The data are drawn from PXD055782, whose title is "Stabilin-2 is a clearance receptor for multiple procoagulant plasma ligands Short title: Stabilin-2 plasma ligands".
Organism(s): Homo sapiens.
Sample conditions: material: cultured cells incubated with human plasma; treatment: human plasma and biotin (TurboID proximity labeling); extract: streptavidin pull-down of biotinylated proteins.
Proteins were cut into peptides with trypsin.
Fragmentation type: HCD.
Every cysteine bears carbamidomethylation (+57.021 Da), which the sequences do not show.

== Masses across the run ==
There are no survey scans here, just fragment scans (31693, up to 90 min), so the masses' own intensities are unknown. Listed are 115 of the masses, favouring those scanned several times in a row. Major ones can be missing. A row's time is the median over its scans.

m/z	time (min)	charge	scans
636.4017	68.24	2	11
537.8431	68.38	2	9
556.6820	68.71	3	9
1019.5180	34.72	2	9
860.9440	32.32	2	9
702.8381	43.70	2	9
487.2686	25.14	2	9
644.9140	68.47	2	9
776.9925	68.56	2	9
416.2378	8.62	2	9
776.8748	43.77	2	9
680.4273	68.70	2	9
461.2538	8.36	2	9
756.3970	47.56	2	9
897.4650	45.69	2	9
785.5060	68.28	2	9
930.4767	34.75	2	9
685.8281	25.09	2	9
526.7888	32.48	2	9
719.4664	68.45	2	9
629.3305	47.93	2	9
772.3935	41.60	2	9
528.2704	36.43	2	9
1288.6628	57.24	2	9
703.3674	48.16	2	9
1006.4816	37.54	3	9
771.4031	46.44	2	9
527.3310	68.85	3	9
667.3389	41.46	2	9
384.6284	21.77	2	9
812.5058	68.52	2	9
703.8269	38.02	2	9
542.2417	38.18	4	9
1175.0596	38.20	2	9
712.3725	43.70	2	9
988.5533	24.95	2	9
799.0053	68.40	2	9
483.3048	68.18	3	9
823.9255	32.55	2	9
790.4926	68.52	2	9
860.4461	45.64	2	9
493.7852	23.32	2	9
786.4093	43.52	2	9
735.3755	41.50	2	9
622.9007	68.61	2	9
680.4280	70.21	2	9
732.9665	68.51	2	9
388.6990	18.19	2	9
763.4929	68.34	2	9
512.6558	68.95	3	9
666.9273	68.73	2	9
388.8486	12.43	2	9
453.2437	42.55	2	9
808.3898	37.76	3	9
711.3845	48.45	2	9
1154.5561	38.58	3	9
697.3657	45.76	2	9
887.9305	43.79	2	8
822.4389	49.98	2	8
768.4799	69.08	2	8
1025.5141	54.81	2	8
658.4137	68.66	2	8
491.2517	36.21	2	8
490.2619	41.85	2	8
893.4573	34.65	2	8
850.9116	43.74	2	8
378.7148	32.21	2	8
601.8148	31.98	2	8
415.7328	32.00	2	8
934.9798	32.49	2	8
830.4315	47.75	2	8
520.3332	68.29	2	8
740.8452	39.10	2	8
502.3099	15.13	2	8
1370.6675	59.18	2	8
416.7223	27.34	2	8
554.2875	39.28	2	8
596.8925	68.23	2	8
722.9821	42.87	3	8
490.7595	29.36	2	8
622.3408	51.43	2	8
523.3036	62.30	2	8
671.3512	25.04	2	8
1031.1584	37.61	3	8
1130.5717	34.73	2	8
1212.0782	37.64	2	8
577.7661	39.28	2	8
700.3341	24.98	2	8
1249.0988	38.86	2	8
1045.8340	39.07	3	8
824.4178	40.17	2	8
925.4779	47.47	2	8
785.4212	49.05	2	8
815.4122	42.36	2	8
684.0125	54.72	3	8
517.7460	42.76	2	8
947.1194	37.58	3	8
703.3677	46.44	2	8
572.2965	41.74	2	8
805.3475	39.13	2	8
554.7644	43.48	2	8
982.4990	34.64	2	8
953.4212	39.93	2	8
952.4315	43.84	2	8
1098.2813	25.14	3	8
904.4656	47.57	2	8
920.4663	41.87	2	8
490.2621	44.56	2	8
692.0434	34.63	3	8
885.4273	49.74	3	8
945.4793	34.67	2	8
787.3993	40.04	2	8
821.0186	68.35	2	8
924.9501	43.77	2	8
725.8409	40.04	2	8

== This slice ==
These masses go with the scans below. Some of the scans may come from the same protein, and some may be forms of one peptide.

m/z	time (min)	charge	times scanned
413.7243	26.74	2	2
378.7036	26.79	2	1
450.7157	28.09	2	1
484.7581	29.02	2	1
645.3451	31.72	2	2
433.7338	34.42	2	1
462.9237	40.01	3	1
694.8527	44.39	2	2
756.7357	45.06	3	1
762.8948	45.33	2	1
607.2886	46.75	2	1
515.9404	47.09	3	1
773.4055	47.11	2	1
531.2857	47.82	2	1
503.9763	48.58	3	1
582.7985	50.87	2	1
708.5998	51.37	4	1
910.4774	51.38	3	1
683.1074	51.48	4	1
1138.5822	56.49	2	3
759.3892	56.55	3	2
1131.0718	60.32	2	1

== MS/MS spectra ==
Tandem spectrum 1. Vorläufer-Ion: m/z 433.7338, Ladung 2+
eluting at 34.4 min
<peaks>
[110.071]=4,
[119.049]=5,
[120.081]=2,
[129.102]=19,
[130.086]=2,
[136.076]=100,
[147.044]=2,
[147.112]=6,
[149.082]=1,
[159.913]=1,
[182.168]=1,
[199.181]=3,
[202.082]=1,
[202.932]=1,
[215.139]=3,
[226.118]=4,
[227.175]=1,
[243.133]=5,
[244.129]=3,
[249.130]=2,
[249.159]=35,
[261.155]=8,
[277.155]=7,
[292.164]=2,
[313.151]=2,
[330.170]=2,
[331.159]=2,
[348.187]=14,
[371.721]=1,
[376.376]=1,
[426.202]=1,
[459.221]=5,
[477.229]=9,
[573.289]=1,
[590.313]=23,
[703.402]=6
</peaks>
Putative peptide: YLIESNK
Assignment confidence: 99%
Protein: UDP-glucose:glycoprotein glucosyltransferase 2 (UGGT2, Q9NYU1)
Assigned peaks:
129.10 y1-H2O
130.09 y1-NH3
136.08 Y immonium
147.11 y1
199.18 internal LI-CO
202.08 internal SN
215.14 internal IE-CO
227.18 internal LI
243.13 internal IE
244.13 y2-NH3
249.16 a2
261.16 y2
277.16 b2
331.16 y3-NH3
348.19 y3
459.22 y4-H2O
477.23 y4
573.29 y5-NH3
590.31 y5
703.40 y6

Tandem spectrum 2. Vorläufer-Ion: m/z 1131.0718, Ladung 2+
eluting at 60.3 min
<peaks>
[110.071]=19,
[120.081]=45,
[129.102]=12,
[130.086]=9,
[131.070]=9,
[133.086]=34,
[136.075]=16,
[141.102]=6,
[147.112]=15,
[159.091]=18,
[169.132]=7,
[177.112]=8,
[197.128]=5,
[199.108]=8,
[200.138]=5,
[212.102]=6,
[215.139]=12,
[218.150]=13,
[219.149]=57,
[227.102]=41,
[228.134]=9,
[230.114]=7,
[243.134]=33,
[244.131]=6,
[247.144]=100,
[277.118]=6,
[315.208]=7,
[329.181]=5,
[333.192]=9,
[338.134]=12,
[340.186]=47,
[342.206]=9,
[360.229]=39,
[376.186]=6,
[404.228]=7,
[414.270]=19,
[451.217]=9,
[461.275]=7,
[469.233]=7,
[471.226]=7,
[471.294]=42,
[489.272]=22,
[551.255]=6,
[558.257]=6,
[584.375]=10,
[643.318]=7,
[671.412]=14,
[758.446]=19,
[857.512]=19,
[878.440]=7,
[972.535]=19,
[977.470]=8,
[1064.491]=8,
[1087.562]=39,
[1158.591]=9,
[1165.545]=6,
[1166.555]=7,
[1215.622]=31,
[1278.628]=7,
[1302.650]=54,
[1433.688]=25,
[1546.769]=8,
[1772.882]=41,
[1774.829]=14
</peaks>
Putative peptide: FVLEPELMSGAN(+0.98)DVSSLGPVAK
Assignment confidence: 99%
Protein: UDP-glucose:glycoprotein glucosyltransferase 2 (UGGT2, Q9NYU1)
Assigned peaks:
120.08 F immonium
129.10 y1-H2O
130.09 y1-NH3
147.11 y1
169.13 internal PV-CO
197.13 internal PV
199.11 internal EP-CO
200.14 y2-H2O
215.14 internal LE-CO
218.15 y2
219.15 a2
227.10 internal EP
243.13 internal LE
247.14 b2
340.19 internal LEP
360.23 b3
414.27 y4
461.28 a4
469.23 internal LEPE
471.23 internal PELM
471.29 y5
489.27 b4
558.26 internal PELMS
584.38 y6
643.32 y14-NH3²⁺
671.41 y7
758.45 y8
857.51 y9
972.54 y10
1087.56 y11
1158.59 y12
1215.62 y13
1302.65 y14
1433.69 y15
1546.77 y16
1772.88 y18

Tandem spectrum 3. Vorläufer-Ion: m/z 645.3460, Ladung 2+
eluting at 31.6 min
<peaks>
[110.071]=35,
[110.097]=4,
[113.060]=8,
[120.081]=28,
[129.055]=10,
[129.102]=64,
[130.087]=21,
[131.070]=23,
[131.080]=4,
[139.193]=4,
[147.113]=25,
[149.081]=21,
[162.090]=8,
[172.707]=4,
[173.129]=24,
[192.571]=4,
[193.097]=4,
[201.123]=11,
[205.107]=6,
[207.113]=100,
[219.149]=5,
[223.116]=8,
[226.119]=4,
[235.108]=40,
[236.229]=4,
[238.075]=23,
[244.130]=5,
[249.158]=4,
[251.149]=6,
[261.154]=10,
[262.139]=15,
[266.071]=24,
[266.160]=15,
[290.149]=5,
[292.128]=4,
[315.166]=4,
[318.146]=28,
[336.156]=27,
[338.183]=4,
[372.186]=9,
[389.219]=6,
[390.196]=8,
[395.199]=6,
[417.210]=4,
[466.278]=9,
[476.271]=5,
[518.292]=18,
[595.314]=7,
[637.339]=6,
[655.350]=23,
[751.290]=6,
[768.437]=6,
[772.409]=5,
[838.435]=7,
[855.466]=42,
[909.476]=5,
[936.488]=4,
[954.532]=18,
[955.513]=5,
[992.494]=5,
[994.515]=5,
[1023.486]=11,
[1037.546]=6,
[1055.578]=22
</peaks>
Putative peptide: SFTVSLHKENK
Assignment confidence: 99%
Protein: UDP-glucose:glycoprotein glucosyltransferase 2 (UGGT2, Q9NYU1)
Assigned peaks:
110.07 H immonium
120.08 F immonium
129.10 y1-H2O
130.09 y1-NH3
147.11 y1
173.13 internal TV-CO
201.12 internal TV
207.11 a2
235.11 b2
244.13 y2-NH3
251.15 internal LH
261.15 y2
266.16 internal HK
318.15 b3-H2O
336.16 b3
338.18 internal SLH
372.19 y3-H2O
390.20 y3
417.21 b4-H2O
466.28 internal SLHK
518.29 y4
637.34 y5-H2O
655.35 y5
768.44 y6
772.41 b7
838.44 y7-NH3
855.47 y7
954.53 y8
1055.58 y9

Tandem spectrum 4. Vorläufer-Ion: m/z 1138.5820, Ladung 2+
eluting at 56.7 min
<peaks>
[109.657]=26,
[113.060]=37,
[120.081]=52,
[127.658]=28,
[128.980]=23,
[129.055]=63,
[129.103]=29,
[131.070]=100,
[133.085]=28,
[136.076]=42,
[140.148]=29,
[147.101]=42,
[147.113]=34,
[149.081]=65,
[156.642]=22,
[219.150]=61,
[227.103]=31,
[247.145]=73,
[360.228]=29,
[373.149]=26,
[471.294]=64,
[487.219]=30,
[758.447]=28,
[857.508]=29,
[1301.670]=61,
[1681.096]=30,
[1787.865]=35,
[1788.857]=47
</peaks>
Relative to scan 2, this peptide measures about 15.02 Da heavier. The peaks in common include scan 2's b2, b3, y1, y5, y8 and y9.
Putative peptide: FVLEPELM(+15.99)SGANDVSSLGPVAK
Assignment confidence: 90%
Protein: UDP-glucose:glycoprotein glucosyltransferase 2 (UGGT2, Q9NYU1)
Assigned peaks:
120.08 F immonium
129.10 y1-H2O
147.11 y1
219.15 a2
227.10 internal EP
247.15 b2
360.23 b3
471.29 y5
487.22 internal PELM(+15.99)
758.45 y8
857.51 y9
1301.67 y14
1788.86 b17-NH3

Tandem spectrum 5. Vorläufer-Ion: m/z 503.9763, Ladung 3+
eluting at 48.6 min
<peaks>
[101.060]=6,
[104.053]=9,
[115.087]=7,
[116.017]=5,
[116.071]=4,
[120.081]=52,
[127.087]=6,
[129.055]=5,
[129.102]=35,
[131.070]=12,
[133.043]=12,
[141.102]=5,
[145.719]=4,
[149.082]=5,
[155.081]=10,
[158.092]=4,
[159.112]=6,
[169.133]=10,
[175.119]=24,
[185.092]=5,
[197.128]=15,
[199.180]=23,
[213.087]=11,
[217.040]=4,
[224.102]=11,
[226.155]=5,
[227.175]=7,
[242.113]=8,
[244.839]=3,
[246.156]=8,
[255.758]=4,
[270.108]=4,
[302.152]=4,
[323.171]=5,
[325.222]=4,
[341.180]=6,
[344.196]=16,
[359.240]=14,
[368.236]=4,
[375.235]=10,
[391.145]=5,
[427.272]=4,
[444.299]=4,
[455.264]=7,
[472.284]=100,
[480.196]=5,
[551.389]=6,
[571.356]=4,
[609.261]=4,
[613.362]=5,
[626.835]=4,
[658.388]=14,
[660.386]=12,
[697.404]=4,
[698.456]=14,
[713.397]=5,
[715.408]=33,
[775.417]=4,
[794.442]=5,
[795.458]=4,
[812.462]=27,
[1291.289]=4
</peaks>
Putative peptide: LLKPVFPGSVPSIR
Assignment confidence: 99%
Protein: UDP-glucose:glycoprotein glucosyltransferase 2 (UGGT2, Q9NYU1)
Assigned peaks:
120.08 F immonium
127.09 internal PG-CO
155.08 internal PG
158.09 y1-NH3
169.13 b3-H2O²⁺
175.12 y1
185.09 internal PS
197.13 internal PV
199.18 a2
224.10 internal PGS-H2O
226.16 internal KP
227.18 b2
242.11 internal PGS
302.15 internal FPG
325.22 internal KPV
341.18 internal PGSV
344.20 internal PVF
375.24 y3
455.26 y4-NH3
472.28 y4
551.39 b5
571.36 y5
658.39 y6
697.40 y7-H2O
698.46 b6
715.41 y7
794.44 y8-H2O
812.46 y8

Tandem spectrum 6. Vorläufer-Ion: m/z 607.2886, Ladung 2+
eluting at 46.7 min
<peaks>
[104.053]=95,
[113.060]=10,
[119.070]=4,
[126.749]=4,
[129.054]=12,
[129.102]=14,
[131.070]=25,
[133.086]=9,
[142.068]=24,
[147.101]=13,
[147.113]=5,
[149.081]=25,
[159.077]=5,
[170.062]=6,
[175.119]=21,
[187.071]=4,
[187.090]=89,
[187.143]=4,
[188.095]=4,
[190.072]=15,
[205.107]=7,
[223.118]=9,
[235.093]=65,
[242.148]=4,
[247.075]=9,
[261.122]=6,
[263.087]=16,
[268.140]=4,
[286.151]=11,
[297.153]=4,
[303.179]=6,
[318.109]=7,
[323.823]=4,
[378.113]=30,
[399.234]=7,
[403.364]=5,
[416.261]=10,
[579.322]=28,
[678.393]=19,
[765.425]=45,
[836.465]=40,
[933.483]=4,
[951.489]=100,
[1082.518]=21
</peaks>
Putative peptide: MMDASVYLQR
Assignment confidence: 99%
Protein: UDP-glucose:glycoprotein glucosyltransferase 2 (UGGT2, Q9NYU1)
Assigned peaks:
104.05 M immonium
159.08 internal AS
175.12 y1
187.07 internal DA
235.09 a2
242.15 internal LQ
247.08 internal MD
263.09 b2
286.15 y2-NH3
303.18 y2
318.11 internal MDA
378.11 b3
399.23 y3-NH3
416.26 y3
579.32 y4
678.39 y5
765.43 y6
836.47 y7
933.48 y8-H2O
951.49 y8
1082.52 y9

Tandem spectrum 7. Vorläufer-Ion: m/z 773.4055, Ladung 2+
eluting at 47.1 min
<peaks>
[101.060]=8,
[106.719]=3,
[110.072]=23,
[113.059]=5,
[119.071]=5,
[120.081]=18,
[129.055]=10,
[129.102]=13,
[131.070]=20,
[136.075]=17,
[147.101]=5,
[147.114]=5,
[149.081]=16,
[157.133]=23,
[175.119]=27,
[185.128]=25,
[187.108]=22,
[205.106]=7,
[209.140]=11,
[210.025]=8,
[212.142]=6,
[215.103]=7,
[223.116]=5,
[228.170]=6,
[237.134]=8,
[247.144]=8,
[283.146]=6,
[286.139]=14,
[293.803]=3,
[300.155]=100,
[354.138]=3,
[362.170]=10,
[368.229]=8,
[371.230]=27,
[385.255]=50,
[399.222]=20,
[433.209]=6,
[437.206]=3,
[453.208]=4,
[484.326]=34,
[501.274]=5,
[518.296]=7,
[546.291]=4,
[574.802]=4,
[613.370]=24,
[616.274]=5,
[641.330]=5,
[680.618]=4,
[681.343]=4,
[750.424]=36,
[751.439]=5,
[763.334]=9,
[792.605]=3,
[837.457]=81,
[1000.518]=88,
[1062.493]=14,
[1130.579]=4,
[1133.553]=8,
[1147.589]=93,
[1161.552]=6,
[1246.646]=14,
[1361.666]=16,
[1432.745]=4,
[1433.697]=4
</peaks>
Putative peptide: LADVFYSHEVPLR
Assignment confidence: 99%
Protein: UDP-glucose:glycoprotein glucosyltransferase 2 (UGGT2, Q9NYU1)
Assigned peaks:
110.07 H immonium
120.08 F immonium
136.08 Y immonium
157.13 a2
175.12 y1
185.13 b2
187.11 internal DV-CO
215.10 internal DV
247.14 internal VF
286.14 internal ADV
300.16 b3
354.14 internal SHE
362.17 internal DVF
368.23 y3-NH3
371.23 a4
385.26 y3
399.22 b4
433.21 internal ADVF
453.21 internal SHEV
484.33 y4
518.30 a5
546.29 b5
613.37 y5
681.34 y11²⁺
750.42 y6
837.46 y7
1000.52 y8
1062.49 b9
1147.59 y9
1161.55 b10
1246.65 y10

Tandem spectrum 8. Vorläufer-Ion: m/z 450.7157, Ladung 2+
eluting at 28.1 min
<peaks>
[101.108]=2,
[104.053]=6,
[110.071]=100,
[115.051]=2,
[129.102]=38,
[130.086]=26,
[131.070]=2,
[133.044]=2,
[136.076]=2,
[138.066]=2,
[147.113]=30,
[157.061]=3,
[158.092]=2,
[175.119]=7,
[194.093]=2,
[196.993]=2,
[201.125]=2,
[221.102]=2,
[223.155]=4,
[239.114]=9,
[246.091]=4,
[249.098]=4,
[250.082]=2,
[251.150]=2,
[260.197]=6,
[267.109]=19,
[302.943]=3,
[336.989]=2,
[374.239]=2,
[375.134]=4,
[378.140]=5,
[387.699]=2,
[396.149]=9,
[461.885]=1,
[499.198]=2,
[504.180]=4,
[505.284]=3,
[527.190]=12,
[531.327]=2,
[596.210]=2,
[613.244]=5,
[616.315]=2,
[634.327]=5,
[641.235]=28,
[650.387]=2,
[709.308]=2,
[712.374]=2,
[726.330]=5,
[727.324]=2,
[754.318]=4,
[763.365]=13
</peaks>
Putative peptide: HEEMNIK
Assignment confidence: 99%
Protein: UDP-glucose:glycoprotein glucosyltransferase 2 (UGGT2, Q9NYU1)
Assigned peaks:
101.11 K immonium
104.05 M immonium
110.07 H immonium
129.10 y1-H2O
130.09 y1-NH3
147.11 y1
239.11 a2
246.09 internal MN
249.10 b2-H2O
260.20 y2
267.11 b2
374.24 y3
375.13 internal EMN
378.14 b3-H2O
396.15 b3
499.20 a4
505.28 y4
527.19 b4
613.24 a5
616.32 y5-H2O
634.33 y5
641.24 b5
754.32 b6
763.37 y6

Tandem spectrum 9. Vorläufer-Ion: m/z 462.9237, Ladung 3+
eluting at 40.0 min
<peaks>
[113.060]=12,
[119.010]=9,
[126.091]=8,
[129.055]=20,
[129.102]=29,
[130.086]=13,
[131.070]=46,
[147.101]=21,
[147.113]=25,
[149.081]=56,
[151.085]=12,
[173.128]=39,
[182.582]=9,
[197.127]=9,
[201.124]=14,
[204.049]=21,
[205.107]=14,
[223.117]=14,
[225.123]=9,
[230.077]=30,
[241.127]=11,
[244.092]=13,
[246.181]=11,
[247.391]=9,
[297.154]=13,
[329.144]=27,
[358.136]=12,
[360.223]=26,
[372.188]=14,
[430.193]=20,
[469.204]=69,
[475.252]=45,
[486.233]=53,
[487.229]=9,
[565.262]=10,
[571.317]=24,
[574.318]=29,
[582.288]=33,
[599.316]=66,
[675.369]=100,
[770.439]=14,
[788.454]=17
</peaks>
Putative peptide: KDQNILTVDNVK
Assignment confidence: 99%
Protein: UDP-glucose:glycoprotein glucosyltransferase 2 (UGGT2, Q9NYU1)
Assigned peaks:
129.10 y1-H2O
130.09 y1-NH3
147.11 y1
173.13 internal TV-CO
201.12 internal TV
230.08 internal DN
244.09 internal DQ
246.18 y2
329.14 internal VDN
358.14 internal DQN
360.22 y3
372.19 b3
430.19 internal TVDN
469.20 b4-NH3
475.25 y4
486.23 b4
571.32 a5
574.32 y5
582.29 b5-NH3
599.32 b5
675.37 y6
770.44 y7-H2O
788.45 y7

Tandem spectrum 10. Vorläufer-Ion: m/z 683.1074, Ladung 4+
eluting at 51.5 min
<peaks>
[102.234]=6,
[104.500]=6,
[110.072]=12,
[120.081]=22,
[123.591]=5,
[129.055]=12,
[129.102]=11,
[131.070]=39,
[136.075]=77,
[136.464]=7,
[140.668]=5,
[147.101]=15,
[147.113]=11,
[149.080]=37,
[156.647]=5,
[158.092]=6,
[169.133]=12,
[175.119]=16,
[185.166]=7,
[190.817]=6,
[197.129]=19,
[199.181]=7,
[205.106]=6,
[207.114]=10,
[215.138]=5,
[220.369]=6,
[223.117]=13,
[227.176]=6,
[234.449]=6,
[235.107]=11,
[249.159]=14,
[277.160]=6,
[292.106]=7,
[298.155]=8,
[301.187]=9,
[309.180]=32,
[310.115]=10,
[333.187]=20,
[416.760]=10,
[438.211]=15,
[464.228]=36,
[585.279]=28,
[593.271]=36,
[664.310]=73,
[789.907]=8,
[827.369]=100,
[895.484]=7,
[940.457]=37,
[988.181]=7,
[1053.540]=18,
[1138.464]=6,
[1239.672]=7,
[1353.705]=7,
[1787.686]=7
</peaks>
Putative peptide: GDHKFPTNKENLPVVILYAEMGTR
Assignment confidence: 90%
Protein: UDP-glucose:glycoprotein glucosyltransferase 2 (UGGT2, Q9NYU1)
Assigned peaks:
110.07 H immonium
120.08 F immonium
136.08 Y immonium
158.09 y1-NH3
169.13 internal PV-CO
175.12 y1
197.13 internal PV
199.18 internal IL-CO
207.11 internal YA-CO
227.18 internal IL
235.11 internal YA
292.11 b3-H2O
310.12 b3
333.19 y3
438.21 b4
464.23 y4
585.28 b5
593.27 y5
664.31 y6
827.37 y7
895.48 b16²⁺
940.46 y8
1053.54 y9

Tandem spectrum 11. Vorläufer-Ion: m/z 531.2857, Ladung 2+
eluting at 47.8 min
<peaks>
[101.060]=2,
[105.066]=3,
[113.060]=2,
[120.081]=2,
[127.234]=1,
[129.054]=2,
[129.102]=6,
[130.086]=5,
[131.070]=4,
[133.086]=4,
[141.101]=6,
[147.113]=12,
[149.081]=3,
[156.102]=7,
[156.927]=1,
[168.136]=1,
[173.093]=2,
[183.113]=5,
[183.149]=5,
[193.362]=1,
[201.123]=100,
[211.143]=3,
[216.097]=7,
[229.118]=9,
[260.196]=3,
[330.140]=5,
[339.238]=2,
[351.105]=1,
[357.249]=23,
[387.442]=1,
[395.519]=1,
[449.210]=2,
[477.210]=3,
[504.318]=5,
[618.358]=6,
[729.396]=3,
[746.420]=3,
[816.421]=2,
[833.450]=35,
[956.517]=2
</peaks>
Putative peptide: DISQNFPIK
Assignment confidence: 99%
Protein: UDP-glucose:glycoprotein glucosyltransferase 2 (UGGT2, Q9NYU1)
Assigned peaks:
120.08 F immonium
129.10 y1-H2O
130.09 y1-NH3
147.11 y1
183.15 internal PI-CO
201.12 a2
211.14 internal PI
216.10 internal SQ
229.12 b2
260.20 y2
330.14 internal SQN
339.24 y3-H2O
357.25 y3
477.21 internal SQNF
504.32 y4
618.36 y5
729.40 y6-NH3
746.42 y6
816.42 y7-NH3
833.45 y7

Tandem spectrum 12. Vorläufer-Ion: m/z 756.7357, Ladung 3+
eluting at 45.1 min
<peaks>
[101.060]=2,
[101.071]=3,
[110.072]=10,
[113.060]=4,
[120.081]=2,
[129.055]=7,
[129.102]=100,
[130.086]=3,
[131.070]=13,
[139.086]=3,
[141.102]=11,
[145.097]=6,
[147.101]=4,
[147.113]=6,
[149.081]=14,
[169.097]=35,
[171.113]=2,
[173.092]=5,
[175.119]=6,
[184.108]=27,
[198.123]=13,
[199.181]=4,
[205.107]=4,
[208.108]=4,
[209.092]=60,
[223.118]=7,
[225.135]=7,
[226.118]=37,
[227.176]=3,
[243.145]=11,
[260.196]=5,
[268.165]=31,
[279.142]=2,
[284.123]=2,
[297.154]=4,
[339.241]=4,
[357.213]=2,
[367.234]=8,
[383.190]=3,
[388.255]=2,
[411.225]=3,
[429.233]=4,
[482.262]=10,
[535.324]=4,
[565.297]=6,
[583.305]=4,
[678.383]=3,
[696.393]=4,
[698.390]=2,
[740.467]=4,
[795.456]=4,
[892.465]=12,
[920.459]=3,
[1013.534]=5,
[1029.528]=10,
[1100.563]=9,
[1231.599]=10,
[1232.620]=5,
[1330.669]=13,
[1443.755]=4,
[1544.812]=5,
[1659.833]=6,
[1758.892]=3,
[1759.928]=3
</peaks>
Putative peptide: NKPAVVDTIVMAHHGYFQLK
Assignment confidence: 99%
Protein: UDP-glucose:glycoprotein glucosyltransferase 2 (UGGT2, Q9NYU1)
Assigned peaks:
101.07 Q immonium
110.07 H immonium
120.08 F immonium
129.10 y1-H2O
130.09 y1-NH3
147.11 y1
225.14 b2-H2O
226.12 b2-NH3
243.15 b2
260.20 y2
268.17 y4²⁺
367.23 internal PAVV
388.26 y3
429.23 internal VDTI
482.26 internal PAVVD
535.32 y4
583.31 internal PAVVDT
698.39 y5
892.47 y7
1013.53 y18²⁺
1029.53 y8
1100.56 y9
1231.60 y10
1330.67 y11
1443.76 y12
1544.81 y13
1659.83 y14
1758.89 y15

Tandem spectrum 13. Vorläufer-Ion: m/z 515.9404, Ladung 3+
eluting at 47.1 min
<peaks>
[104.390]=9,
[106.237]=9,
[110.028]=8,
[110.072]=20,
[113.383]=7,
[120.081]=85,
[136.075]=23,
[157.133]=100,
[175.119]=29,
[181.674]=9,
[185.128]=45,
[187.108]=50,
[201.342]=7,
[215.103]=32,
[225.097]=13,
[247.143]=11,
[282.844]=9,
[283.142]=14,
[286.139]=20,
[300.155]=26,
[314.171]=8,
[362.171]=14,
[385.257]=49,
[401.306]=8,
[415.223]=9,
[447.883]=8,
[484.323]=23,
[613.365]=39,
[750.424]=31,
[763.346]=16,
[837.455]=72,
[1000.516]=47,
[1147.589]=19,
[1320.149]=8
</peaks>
The same neutral mass as scan 7, at another charge and at about the same time. Recurring here: that scan's y1, y3, y4, y5, y6, y7, y8 and y9.
Putative peptide: LADVFYSHEVPLR
Assignment confidence: 99%
Protein: UDP-glucose:glycoprotein glucosyltransferase 2 (UGGT2, Q9NYU1)
Assigned peaks:
110.07 H immonium
120.08 F immonium
136.08 Y immonium
157.13 a2
175.12 y1
185.13 b2
187.11 internal DV-CO
215.10 internal DV
225.10 internal SH
247.14 internal VF
286.14 internal ADV
300.16 b3
362.17 internal DVF
385.26 y3
484.32 y4
613.37 y5
750.42 y6
837.46 y7
1000.52 y8
1147.59 y9

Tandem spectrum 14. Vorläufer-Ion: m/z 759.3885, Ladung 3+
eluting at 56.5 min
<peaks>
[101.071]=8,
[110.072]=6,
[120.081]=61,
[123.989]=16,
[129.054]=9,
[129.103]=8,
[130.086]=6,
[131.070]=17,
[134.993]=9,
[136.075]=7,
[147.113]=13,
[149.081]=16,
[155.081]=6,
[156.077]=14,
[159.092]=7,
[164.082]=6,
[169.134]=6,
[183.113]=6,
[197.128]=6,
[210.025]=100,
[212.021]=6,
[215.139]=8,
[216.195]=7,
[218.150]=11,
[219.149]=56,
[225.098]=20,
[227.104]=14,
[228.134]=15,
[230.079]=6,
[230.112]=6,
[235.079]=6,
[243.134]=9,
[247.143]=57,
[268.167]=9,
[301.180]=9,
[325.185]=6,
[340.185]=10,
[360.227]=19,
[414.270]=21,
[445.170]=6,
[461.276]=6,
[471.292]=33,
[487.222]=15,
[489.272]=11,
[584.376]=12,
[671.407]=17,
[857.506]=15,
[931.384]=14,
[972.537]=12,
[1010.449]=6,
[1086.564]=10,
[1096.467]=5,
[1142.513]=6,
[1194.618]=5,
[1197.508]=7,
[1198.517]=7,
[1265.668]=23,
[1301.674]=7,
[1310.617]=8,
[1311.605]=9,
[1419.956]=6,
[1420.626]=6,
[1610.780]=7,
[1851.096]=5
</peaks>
The same neutral mass as scan 4, in a different charge state and at about the same time. The peaks in common include that scan's b2, b3, y1, y5, y9 and y14.
Putative peptide: FVLEPELM(+15.99)SGANDVSSLGPVAK
Assignment confidence: 99%
Protein: UDP-glucose:glycoprotein glucosyltransferase 2 (UGGT2, Q9NYU1)
Assigned peaks:
120.08 F immonium
129.10 y1-H2O
130.09 y1-NH3
147.11 y1
155.08 internal GP
169.13 internal PV-CO
197.13 internal PV
215.14 internal LE-CO
218.15 y2
219.15 a2
227.10 internal EP
230.08 internal ND
243.13 internal LE
247.14 b2
268.17 internal LGP
325.19 internal GPVA
340.19 internal LEP
360.23 b3
414.27 y4
461.28 a4
471.29 y5
487.22 internal PELM(+15.99)
489.27 b4
584.38 y6
671.41 y7
857.51 y9
972.54 y10
1086.56 y11
1301.67 y14

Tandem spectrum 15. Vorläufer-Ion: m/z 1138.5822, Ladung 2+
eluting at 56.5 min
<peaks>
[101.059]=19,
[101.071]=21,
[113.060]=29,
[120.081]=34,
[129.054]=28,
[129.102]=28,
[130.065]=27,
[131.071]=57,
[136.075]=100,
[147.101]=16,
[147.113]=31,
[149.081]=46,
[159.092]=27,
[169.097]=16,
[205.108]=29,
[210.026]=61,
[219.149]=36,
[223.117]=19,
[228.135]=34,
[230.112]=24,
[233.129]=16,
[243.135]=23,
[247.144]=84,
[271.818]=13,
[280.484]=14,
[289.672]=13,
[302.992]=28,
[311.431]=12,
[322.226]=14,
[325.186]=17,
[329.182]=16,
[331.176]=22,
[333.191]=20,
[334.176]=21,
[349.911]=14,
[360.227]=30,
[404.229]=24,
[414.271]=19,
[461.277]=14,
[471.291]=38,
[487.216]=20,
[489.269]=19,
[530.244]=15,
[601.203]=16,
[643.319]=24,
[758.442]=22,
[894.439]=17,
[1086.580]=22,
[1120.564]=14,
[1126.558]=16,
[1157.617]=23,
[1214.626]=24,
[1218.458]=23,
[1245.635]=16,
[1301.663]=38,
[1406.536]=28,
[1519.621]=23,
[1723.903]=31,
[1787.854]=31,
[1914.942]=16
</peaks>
Same precursor as scan 4 and at about the same time. Recurring here: scan 4's b2, b3, y1, y5, y8 and y14.
Putative peptide: FVLEPELM(+15.99)SGANDVSSLGPVAK
Assignment confidence: 99%
Protein: UDP-glucose:glycoprotein glucosyltransferase 2 (UGGT2, Q9NYU1)
Assigned peaks:
120.08 F immonium
129.10 y1-H2O
147.11 y1
219.15 a2
247.14 b2
325.19 internal GPVA
360.23 b3
414.27 y4
461.28 a4
471.29 y5
489.27 b4
758.44 y8
894.44 y18²⁺
1086.58 y11
1157.62 y12
1214.63 y13
1301.66 y14
1787.85 y18

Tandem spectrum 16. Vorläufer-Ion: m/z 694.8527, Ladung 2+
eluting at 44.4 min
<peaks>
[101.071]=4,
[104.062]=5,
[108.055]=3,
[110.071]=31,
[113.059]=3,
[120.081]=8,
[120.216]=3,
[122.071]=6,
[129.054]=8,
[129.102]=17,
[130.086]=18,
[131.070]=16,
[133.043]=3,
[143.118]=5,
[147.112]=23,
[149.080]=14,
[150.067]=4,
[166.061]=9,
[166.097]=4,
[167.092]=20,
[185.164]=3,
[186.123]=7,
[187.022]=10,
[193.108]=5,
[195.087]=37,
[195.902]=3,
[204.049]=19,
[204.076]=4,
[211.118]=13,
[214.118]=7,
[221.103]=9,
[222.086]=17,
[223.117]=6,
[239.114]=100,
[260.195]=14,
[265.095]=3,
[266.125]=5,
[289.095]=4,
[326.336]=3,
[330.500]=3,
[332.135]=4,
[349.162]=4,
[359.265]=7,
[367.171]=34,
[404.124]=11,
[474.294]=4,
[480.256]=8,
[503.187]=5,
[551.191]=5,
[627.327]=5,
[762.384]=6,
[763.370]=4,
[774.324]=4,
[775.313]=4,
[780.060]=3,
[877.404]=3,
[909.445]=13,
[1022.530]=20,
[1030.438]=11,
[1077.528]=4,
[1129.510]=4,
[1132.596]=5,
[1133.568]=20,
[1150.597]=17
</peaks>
Putative peptide: THQLFCQDVLK
Assignment confidence: 99%
Protein: UDP-glucose:glycoprotein glucosyltransferase 2 (UGGT2, Q9NYU1)
Assigned peaks:
101.07 Q immonium
110.07 H immonium
120.08 F immonium
129.10 y1-H2O
130.09 y1-NH3
133.04 C(cam) immonium
147.11 y1
211.12 a2
221.10 b2-H2O
239.11 b2
260.20 y2
266.13 internal HQ
289.10 internal CQ
349.16 b3-H2O
359.27 y3
367.17 b3
404.12 internal CQD
474.29 y4
480.26 b4
551.19 internal FCQD
627.33 b5
762.38 y6
909.45 y7
1022.53 y8
1030.44 b8
1129.51 b9
1132.60 y9-H2O
1133.57 y9-NH3
1150.60 y9

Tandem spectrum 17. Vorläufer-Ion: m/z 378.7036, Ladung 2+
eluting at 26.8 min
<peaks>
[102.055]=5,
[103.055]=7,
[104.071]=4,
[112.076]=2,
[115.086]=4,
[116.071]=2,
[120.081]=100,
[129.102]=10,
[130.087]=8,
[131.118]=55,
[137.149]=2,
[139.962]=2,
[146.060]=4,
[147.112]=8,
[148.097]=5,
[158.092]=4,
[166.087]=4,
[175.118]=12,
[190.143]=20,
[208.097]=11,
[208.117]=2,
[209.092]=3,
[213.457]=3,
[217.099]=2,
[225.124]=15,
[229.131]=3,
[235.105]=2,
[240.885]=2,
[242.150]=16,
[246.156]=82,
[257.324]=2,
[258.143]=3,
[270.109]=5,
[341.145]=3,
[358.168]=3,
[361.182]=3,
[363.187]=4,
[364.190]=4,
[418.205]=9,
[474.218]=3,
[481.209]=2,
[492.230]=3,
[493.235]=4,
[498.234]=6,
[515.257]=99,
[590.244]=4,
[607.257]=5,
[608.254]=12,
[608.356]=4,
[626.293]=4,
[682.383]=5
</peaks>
Putative peptide: IQPGDAR
Assignment confidence: 98%
Protein: UDP-glucose:glycoprotein glucosyltransferase 2 (UGGT2, Q9NYU1)
Assigned peaks:
158.09 y1-NH3
175.12 y1
225.12 b2-NH3
229.13 y2-NH3
242.15 b2
246.16 y2
270.11 internal PGD
341.15 internal PGDA
361.18 y3
418.21 y4
493.24 b5-H2O
498.23 y5-NH3
515.26 y5
626.29 y6-NH3

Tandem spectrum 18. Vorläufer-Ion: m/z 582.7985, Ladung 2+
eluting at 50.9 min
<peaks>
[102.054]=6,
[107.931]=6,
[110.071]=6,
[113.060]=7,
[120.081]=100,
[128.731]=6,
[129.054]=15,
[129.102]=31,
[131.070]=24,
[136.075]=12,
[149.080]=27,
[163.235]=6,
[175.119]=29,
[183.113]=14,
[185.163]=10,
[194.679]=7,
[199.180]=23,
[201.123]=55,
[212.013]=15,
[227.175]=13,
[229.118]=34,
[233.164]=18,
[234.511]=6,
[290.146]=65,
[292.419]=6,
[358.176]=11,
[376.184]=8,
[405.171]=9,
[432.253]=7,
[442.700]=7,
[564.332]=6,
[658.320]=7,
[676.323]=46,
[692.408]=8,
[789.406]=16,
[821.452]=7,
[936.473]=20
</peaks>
Putative peptide: EVFLGTLN(+0.98)DR
Assignment confidence: 99%
Protein: UDP-glucose:glycoprotein glucosyltransferase 2 (UGGT2, Q9NYU1)
Assigned peaks:
102.05 a1
120.08 F immonium
175.12 y1
201.12 a2
229.12 b2
290.15 y2
358.18 b3-H2O
376.18 b3
405.17 y3
676.32 y6
789.41 y7
936.47 y8

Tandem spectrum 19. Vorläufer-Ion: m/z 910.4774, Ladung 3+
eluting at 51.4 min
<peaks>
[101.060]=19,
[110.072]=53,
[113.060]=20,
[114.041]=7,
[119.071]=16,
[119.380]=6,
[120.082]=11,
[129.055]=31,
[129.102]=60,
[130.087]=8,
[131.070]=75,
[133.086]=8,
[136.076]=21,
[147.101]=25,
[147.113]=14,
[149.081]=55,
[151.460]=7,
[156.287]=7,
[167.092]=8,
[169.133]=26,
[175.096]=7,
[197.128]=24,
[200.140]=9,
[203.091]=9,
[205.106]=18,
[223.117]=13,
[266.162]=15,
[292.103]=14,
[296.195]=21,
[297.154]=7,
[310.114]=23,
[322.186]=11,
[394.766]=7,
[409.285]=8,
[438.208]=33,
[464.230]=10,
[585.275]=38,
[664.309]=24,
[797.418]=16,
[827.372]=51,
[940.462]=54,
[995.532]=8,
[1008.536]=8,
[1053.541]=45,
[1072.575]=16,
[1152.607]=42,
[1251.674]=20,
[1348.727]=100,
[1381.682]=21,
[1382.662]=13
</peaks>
The same neutral mass as scan 10, at another charge and at about the same time. Recurring here: scan 10's b3, b4, b5, y4, y6, y7, y8 and y9.
Putative peptide: GDHKFPTNKENLPVVILYAEMGTR
Assignment confidence: 90%
Protein: UDP-glucose:glycoprotein glucosyltransferase 2 (UGGT2, Q9NYU1)
Assigned peaks:
110.07 H immonium
120.08 F immonium
136.08 Y immonium
169.13 internal PV-CO
197.13 internal PV
266.16 internal HK
292.10 b3-H2O
296.20 internal PVV
310.11 b3
438.21 b4
464.23 y4
585.28 b5
664.31 y6
827.37 y7
940.46 y8
1053.54 y9
1152.61 y10
1251.67 y11
1348.73 y12
1381.68 b12

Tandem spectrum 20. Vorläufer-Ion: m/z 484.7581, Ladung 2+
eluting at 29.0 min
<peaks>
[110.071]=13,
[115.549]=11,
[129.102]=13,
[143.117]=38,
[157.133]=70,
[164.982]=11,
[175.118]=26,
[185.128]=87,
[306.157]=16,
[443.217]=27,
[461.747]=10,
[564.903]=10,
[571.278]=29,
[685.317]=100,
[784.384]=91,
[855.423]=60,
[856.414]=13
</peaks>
Putative peptide: IAVNQHMR
Assignment confidence: 99%
Protein: UDP-glucose:glycoprotein glucosyltransferase 2 (UGGT2, Q9NYU1)
Assigned peaks:
110.07 H immonium
157.13 a2
175.12 y1
185.13 b2
306.16 y2
443.22 y3
571.28 y4
685.32 y5
784.38 y6
855.42 y7

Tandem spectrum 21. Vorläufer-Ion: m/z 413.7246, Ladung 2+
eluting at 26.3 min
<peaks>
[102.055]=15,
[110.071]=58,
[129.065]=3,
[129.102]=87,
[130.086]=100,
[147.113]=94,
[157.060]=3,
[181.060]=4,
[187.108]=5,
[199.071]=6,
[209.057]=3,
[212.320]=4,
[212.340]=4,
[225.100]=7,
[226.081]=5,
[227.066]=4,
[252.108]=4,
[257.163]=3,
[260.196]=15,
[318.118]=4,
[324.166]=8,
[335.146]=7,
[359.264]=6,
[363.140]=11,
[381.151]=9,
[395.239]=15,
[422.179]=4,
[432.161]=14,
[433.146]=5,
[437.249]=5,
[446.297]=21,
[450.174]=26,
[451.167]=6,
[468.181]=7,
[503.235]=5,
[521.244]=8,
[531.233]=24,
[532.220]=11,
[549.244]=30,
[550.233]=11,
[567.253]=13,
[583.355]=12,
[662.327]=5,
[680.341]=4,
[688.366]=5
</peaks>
Putative peptide: ENHSVIK
Assignment confidence: 99%
Protein: UDP-glucose:glycoprotein glucosyltransferase 2 (UGGT2, Q9NYU1)
Assigned peaks:
102.06 a1
110.07 H immonium
129.10 y1-H2O
130.09 y1-NH3
147.11 y1
187.11 internal SV
225.10 internal HS
226.08 b2-H2O
227.07 b2-NH3
252.11 internal NH
260.20 y2
324.17 internal HSV
359.26 y3
363.14 b3-H2O
381.15 b3
437.25 internal HSVI
446.30 y4
450.17 b4-H2O
468.18 b4
549.24 b5-H2O
550.23 b5-NH3
567.25 b5
583.36 y5
662.33 b6-H2O
680.34 b6

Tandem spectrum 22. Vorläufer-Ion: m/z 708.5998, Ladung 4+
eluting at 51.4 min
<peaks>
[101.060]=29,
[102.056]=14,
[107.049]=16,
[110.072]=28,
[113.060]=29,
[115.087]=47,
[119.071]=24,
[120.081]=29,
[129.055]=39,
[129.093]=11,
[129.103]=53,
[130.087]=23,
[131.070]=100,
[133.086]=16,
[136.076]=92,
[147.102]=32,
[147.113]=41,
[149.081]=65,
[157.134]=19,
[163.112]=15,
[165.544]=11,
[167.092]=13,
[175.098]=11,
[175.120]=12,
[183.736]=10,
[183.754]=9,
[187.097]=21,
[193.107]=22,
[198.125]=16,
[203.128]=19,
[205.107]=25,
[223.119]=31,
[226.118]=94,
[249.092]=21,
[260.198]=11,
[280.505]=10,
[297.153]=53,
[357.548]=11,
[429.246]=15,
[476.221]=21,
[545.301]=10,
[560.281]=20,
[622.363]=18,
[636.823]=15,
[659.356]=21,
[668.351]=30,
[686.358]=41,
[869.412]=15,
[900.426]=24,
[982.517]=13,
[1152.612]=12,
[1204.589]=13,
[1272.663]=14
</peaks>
Putative peptide: M(+15.99)TGLGPLPQALYN(+0.98)GEPFKHEEMNIK
Assignment confidence: 75%
Could also be: M(+15.99)TGLGPLPQALYNGEPFKHEEMNIK at M+1 (10%)
Either deamidation, or the instrument picked a heavier isotope.
Protein: UDP-glucose:glycoprotein glucosyltransferase 2 (UGGT2, Q9NYU1)
Assigned peaks (first sequence):
102.06 E immonium
110.07 H immonium
120.08 F immonium
129.10 y1-H2O
130.09 y1-NH3
136.08 Y immonium
147.11 y1
249.09 b2
260.20 y2
476.22 b5
622.36 b7-CH4SO
636.82 y10²⁺
668.35 b7-H2O
686.36 b7
900.43 y7
982.52 b10
1272.66 y10

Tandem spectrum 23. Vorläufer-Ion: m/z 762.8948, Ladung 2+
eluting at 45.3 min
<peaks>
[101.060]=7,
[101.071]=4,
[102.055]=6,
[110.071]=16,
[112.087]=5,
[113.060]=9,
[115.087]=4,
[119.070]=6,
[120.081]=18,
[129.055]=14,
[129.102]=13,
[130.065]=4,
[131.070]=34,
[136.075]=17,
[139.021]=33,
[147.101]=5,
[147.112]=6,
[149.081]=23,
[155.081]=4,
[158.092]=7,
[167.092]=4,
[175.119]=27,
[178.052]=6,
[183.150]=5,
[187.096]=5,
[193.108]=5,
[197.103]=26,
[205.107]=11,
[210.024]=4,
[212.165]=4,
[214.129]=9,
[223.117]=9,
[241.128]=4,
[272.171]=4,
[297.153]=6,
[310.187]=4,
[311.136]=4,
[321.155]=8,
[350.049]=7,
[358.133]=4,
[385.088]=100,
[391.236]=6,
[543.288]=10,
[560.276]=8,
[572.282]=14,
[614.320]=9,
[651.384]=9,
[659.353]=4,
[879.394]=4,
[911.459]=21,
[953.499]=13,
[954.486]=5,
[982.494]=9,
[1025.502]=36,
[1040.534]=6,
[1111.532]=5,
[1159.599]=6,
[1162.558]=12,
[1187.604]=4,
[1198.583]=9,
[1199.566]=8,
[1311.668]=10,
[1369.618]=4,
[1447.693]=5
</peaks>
Putative peptide: GRLSEAPLESFYR
Assignment confidence: 99%
Protein: UDP-glucose:glycoprotein glucosyltransferase 2 (UGGT2, Q9NYU1)
Assigned peaks:
102.06 E immonium
112.09 R-NH3 immonium
120.08 F immonium
136.08 Y immonium
158.09 y1-NH3
175.12 y1
197.10 b2-NH3
214.13 b2
310.19 b3-NH3
321.16 y2-NH3
543.29 b5
572.28 y4
614.32 b6
911.46 y7
953.50 b9
982.49 y8
1040.53 b10
1111.53 y9
1187.60 b11
1198.58 y10
1311.67 y11

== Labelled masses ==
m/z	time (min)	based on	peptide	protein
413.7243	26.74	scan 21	ENHSVIK	UGGT2
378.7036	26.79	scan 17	IQPGDAR	UGGT2
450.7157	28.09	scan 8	HEEMNIK	UGGT2
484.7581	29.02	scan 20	IAVNQHMR	UGGT2
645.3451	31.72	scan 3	SFTVSLHKENK	UGGT2
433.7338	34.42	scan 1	YLIESNK	UGGT2
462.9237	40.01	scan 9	KDQNILTVDNVK	UGGT2
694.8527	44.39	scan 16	THQLFCQDVLK	UGGT2
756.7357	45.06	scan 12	NKPAVVDTIVMAHHGYFQLK	UGGT2
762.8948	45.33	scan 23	GRLSEAPLESFYR	UGGT2
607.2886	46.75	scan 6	MMDASVYLQR	UGGT2
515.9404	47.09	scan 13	LADVFYSHEVPLR	UGGT2
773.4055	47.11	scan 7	LADVFYSHEVPLR	UGGT2
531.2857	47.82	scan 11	DISQNFPIK	UGGT2
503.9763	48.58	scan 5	LLKPVFPGSVPSIR	UGGT2
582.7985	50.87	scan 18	EVFLGTLN(+0.98)DR	UGGT2
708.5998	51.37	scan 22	M(+15.99)TGLGPLPQALYN(+0.98)GEPFKHEEMNIK (uncertain)	UGGT2
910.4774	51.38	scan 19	GDHKFPTNKENLPVVILYAEMGTR	UGGT2
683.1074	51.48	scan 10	GDHKFPTNKENLPVVILYAEMGTR	UGGT2
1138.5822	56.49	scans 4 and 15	FVLEPELM(+15.99)SGANDVSSLGPVAK	UGGT2
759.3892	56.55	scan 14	FVLEPELM(+15.99)SGANDVSSLGPVAK	UGGT2
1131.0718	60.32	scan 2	FVLEPELMSGAN(+0.98)DVSSLGPVAK	UGGT2

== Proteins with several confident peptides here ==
- Scans 1, 2, 3, 4, 5, 6, 7, 8, 9, 10, 11, 12, 13, 14, 15, 16, 17, 18, 19, 20, 21, 22 and 23: 18 peptides of UDP-glucose:glycoprotein glucosyltransferase 2 (UGGT2, Q9NYU1). These scans cover residues 170-193, 293-299, 334-342, 349-356, 372-378, 466-479, 502-514, 566-577, 612-636, 646-665, 855-865, 949-955, 1004-1038, 1116-1135 and 1215-1225 of its 1516 residues.